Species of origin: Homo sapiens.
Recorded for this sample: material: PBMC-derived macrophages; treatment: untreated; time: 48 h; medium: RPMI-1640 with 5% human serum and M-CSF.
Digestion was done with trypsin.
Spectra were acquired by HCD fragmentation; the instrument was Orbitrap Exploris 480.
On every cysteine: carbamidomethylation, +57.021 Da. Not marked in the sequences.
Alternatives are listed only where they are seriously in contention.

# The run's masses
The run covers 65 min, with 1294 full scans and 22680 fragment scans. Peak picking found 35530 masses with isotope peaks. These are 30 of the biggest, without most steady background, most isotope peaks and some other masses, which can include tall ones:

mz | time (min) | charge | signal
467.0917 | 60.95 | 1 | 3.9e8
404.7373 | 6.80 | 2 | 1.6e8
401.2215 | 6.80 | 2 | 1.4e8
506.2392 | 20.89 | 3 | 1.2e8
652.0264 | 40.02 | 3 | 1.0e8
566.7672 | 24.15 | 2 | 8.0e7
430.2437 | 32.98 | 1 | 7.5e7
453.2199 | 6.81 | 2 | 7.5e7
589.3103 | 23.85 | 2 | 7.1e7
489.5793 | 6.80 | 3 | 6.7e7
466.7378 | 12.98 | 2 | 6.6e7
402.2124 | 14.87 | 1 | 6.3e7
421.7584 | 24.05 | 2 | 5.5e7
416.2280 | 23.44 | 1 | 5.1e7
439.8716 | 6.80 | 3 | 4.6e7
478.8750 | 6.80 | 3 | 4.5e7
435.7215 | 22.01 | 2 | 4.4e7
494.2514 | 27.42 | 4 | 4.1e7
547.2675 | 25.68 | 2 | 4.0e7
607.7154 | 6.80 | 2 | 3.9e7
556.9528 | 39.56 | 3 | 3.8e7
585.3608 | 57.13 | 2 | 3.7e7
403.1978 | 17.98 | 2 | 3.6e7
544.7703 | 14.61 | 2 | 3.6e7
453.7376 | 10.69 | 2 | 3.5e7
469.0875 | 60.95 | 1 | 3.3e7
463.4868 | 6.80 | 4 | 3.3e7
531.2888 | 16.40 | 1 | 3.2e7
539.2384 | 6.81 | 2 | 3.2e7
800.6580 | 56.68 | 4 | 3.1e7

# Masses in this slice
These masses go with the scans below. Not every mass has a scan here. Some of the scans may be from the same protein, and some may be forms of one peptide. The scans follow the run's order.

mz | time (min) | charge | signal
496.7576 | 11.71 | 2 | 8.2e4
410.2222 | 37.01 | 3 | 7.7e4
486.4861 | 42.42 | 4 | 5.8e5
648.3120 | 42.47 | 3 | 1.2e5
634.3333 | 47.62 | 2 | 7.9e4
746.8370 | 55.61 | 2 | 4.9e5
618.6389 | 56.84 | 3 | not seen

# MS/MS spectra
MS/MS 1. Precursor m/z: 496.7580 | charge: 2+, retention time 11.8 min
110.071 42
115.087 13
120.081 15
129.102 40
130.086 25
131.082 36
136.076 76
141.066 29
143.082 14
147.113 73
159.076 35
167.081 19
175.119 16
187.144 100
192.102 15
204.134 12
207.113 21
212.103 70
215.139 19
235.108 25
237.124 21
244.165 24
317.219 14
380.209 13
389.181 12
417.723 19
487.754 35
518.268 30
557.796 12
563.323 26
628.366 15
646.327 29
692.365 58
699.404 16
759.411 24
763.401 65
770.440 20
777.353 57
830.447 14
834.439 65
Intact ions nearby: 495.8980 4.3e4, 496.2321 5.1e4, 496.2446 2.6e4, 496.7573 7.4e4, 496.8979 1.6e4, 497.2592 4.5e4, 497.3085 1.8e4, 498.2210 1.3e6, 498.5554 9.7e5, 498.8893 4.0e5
Peptide: GTAAEM[+15.9949]VAVK (confidence 0.99)
Matched peaks: internal-AA-CO 115.087 | y1-H2O 129.102 | y1-NH3 130.086 | a2 131.082 | b2-H2O 141.066 | internal-AA 143.082 | y1 147.113 | b2 159.076 | b3-H2O 212.103 | y3 317.219 | y8(2+) 417.723 | parent-H2O(2+) 487.754 | y5 563.323 | y6-CH4SO 628.366 | y6 692.365 | y7-CH4SO 699.404 | y7 763.401 | y8-CH4SO 770.440 | y8 834.439

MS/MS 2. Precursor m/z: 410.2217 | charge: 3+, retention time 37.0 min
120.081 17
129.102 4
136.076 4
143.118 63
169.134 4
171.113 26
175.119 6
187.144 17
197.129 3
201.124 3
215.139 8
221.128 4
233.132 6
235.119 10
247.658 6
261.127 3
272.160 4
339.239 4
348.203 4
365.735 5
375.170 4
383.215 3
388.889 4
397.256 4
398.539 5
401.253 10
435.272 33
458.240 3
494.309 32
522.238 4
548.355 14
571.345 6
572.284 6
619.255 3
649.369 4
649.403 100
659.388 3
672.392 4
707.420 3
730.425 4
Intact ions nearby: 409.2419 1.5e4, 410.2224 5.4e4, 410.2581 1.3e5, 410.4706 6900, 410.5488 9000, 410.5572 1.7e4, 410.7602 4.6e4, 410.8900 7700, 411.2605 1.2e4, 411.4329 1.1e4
Peptide: M[+15.9949]LNFNVPHIK (confidence 0.99)
Matched peaks: imm(F) 120.081 | y1-H2O 129.102 | b2-CH4SO 197.129 | a2 233.132 | y4(2+) 247.658 | b2 261.127 | b3 375.170 | parent-CH4SO(3+) 388.889 | y3 397.256 | b4-CH4SO 458.240 | y4 494.309 | b4 522.238 | b5-CH4SO 572.284 | b5-NH3 619.255 | y6 707.420
Probably co-isolated: AVTIFIR (2+, m/z 410.26): b2 171.113 | y1 175.119 | b3 272.160 | y3 435.272 | y4 548.355 | y5 649.403

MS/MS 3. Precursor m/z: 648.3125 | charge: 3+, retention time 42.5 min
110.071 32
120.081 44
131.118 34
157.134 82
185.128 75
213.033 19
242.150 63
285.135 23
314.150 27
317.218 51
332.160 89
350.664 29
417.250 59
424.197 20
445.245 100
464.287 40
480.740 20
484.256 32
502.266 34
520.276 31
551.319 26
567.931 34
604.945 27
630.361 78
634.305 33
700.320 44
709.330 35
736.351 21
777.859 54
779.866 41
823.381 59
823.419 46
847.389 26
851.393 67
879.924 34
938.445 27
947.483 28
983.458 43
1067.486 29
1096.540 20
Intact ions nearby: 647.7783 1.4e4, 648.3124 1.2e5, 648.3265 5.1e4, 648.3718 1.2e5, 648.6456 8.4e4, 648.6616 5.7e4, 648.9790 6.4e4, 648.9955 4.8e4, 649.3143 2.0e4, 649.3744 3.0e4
Peptide: LQFHDVAGDIFHQQCK (confidence 0.90)
Matched peaks: imm(H) 110.071 | imm(F) 120.081 | b2 242.150 | y5(2+) 350.664 | y6(2+) 424.197 | y7(2+) 480.740 | y14(3+) 567.931 | y5 700.320 | y12(2+) 709.330 | y13(2+) 777.859 | y6 847.389 | y14(2+) 851.393 | b9 983.458 | b10 1096.540

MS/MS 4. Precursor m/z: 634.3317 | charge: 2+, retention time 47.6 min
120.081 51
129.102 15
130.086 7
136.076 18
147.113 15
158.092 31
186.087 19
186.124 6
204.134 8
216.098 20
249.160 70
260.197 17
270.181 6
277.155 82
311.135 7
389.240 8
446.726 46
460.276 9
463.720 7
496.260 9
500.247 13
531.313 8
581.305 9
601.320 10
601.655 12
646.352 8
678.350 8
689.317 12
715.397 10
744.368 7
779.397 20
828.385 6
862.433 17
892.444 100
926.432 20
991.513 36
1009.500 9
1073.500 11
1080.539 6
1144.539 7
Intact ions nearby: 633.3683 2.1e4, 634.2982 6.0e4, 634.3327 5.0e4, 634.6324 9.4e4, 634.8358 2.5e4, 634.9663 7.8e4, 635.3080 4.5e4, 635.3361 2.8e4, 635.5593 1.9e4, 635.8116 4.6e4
Peptide: YIVPM[+31.9898]LTVDGK (confidence 0.35)
Matched peaks: y1-H2O 129.102 | y1-NH3 130.086 | imm(Y) 136.076 | y1 147.113 | y2-H2O 186.124 | y2 204.134 | a2 249.160 | b2 277.155 | y8(2+) 446.726 | y9(2+) 496.260 | internal-PM[+31.9898]LTVD 689.317 | y8 892.444 | y9 991.513

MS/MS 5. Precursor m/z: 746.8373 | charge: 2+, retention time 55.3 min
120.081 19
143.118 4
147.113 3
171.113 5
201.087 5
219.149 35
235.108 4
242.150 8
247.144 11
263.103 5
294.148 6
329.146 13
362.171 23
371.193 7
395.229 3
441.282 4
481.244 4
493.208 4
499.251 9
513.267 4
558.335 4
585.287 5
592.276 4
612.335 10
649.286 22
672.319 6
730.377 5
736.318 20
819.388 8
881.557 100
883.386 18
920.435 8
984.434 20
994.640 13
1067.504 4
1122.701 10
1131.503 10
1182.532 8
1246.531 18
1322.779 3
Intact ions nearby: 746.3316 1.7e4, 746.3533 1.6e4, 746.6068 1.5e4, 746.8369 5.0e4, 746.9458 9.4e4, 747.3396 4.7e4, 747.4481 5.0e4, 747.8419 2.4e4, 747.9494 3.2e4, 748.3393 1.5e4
Peptide: VFDFTFSPEEM[+15.9949]K (confidence 0.99)
Matched peaks: imm(F) 120.081 | y1 147.113 | a2 219.149 | internal-FS 235.108 | b2 247.144 | internal-FD 263.103 | y2 294.148 | b3 362.171 | y5-CH4SO 585.287 | b5-H2O 592.276 | y5 649.286 | y6-CH4SO 672.319 | y6 736.318 | y7-CH4SO 819.388 | y7 883.386 | y8-CH4SO 920.435 | y8 984.434 | y9-CH4SO 1067.504 | y9 1131.503 | y10-CH4SO 1182.532 | y10 1246.531
Probably co-isolated: AVAEQIPLLVQGVR (2+, m/z 746.95): b2 171.113 | b3 242.150 | b4 371.193 | b5 499.251 | y5 558.335 | b6 612.335 | y8 881.557 | y9 994.640 | y10 1122.701 | y12 1322.779

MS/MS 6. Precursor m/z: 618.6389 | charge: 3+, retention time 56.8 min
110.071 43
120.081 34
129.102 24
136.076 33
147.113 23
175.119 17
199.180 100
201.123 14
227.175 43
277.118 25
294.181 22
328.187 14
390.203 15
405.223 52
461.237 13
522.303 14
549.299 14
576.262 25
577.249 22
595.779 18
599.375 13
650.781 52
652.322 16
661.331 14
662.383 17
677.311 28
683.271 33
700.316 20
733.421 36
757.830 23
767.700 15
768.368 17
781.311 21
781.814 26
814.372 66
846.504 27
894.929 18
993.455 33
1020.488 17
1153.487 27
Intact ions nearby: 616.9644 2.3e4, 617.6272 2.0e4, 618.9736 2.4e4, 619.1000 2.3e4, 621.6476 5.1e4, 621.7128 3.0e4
Peptide: LILDVFCGSQM[+31.9898]HFVR (confidence 0.85)
Matched peaks: imm(H) 110.071 | imm(F) 120.081 | y1 175.119 | a2 199.180 | b2 227.175 | internal-LDV 328.187 | y9(2+) 577.249 | y10(2+) 650.781 | y11(2+) 700.316 | y12(2+) 757.830 | y13(2+) 814.372 | y8 993.455 | y9 1153.487

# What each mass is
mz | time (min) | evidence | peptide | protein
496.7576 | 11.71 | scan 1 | GTAAEM[+15.9949]VAVK | SCFD1
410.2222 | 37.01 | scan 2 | M[+15.9949]LNFNVPHIK | SCFD1
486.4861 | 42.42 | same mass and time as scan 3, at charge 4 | LQFHDVAGDIFHQQCK | G6PD
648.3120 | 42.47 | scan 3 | LQFHDVAGDIFHQQCK | G6PD
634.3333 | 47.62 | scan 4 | YIVPM[+31.9898]LTVDGK (only a guess) | AKR1A1, if the peptide is right
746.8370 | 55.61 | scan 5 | VFDFTFSPEEM[+15.9949]K | AKR1A1
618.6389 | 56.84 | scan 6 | LILDVFCGSQM[+31.9898]HFVR | G6PD

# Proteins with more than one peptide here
- Scans 1 and 2: 2 peptides of Sec1 family domain-containing protein 1 (SCFD1, Q8WVM8). These scans cover residues 26-35 and 215-224 of its 642 residues.
- Scans 3 and 6: 2 peptides of Glucose-6-phosphate 1-dehydrogenase (G6PD, P11413). These scans cover residues 371-386 and 440-454 of its 515 residues.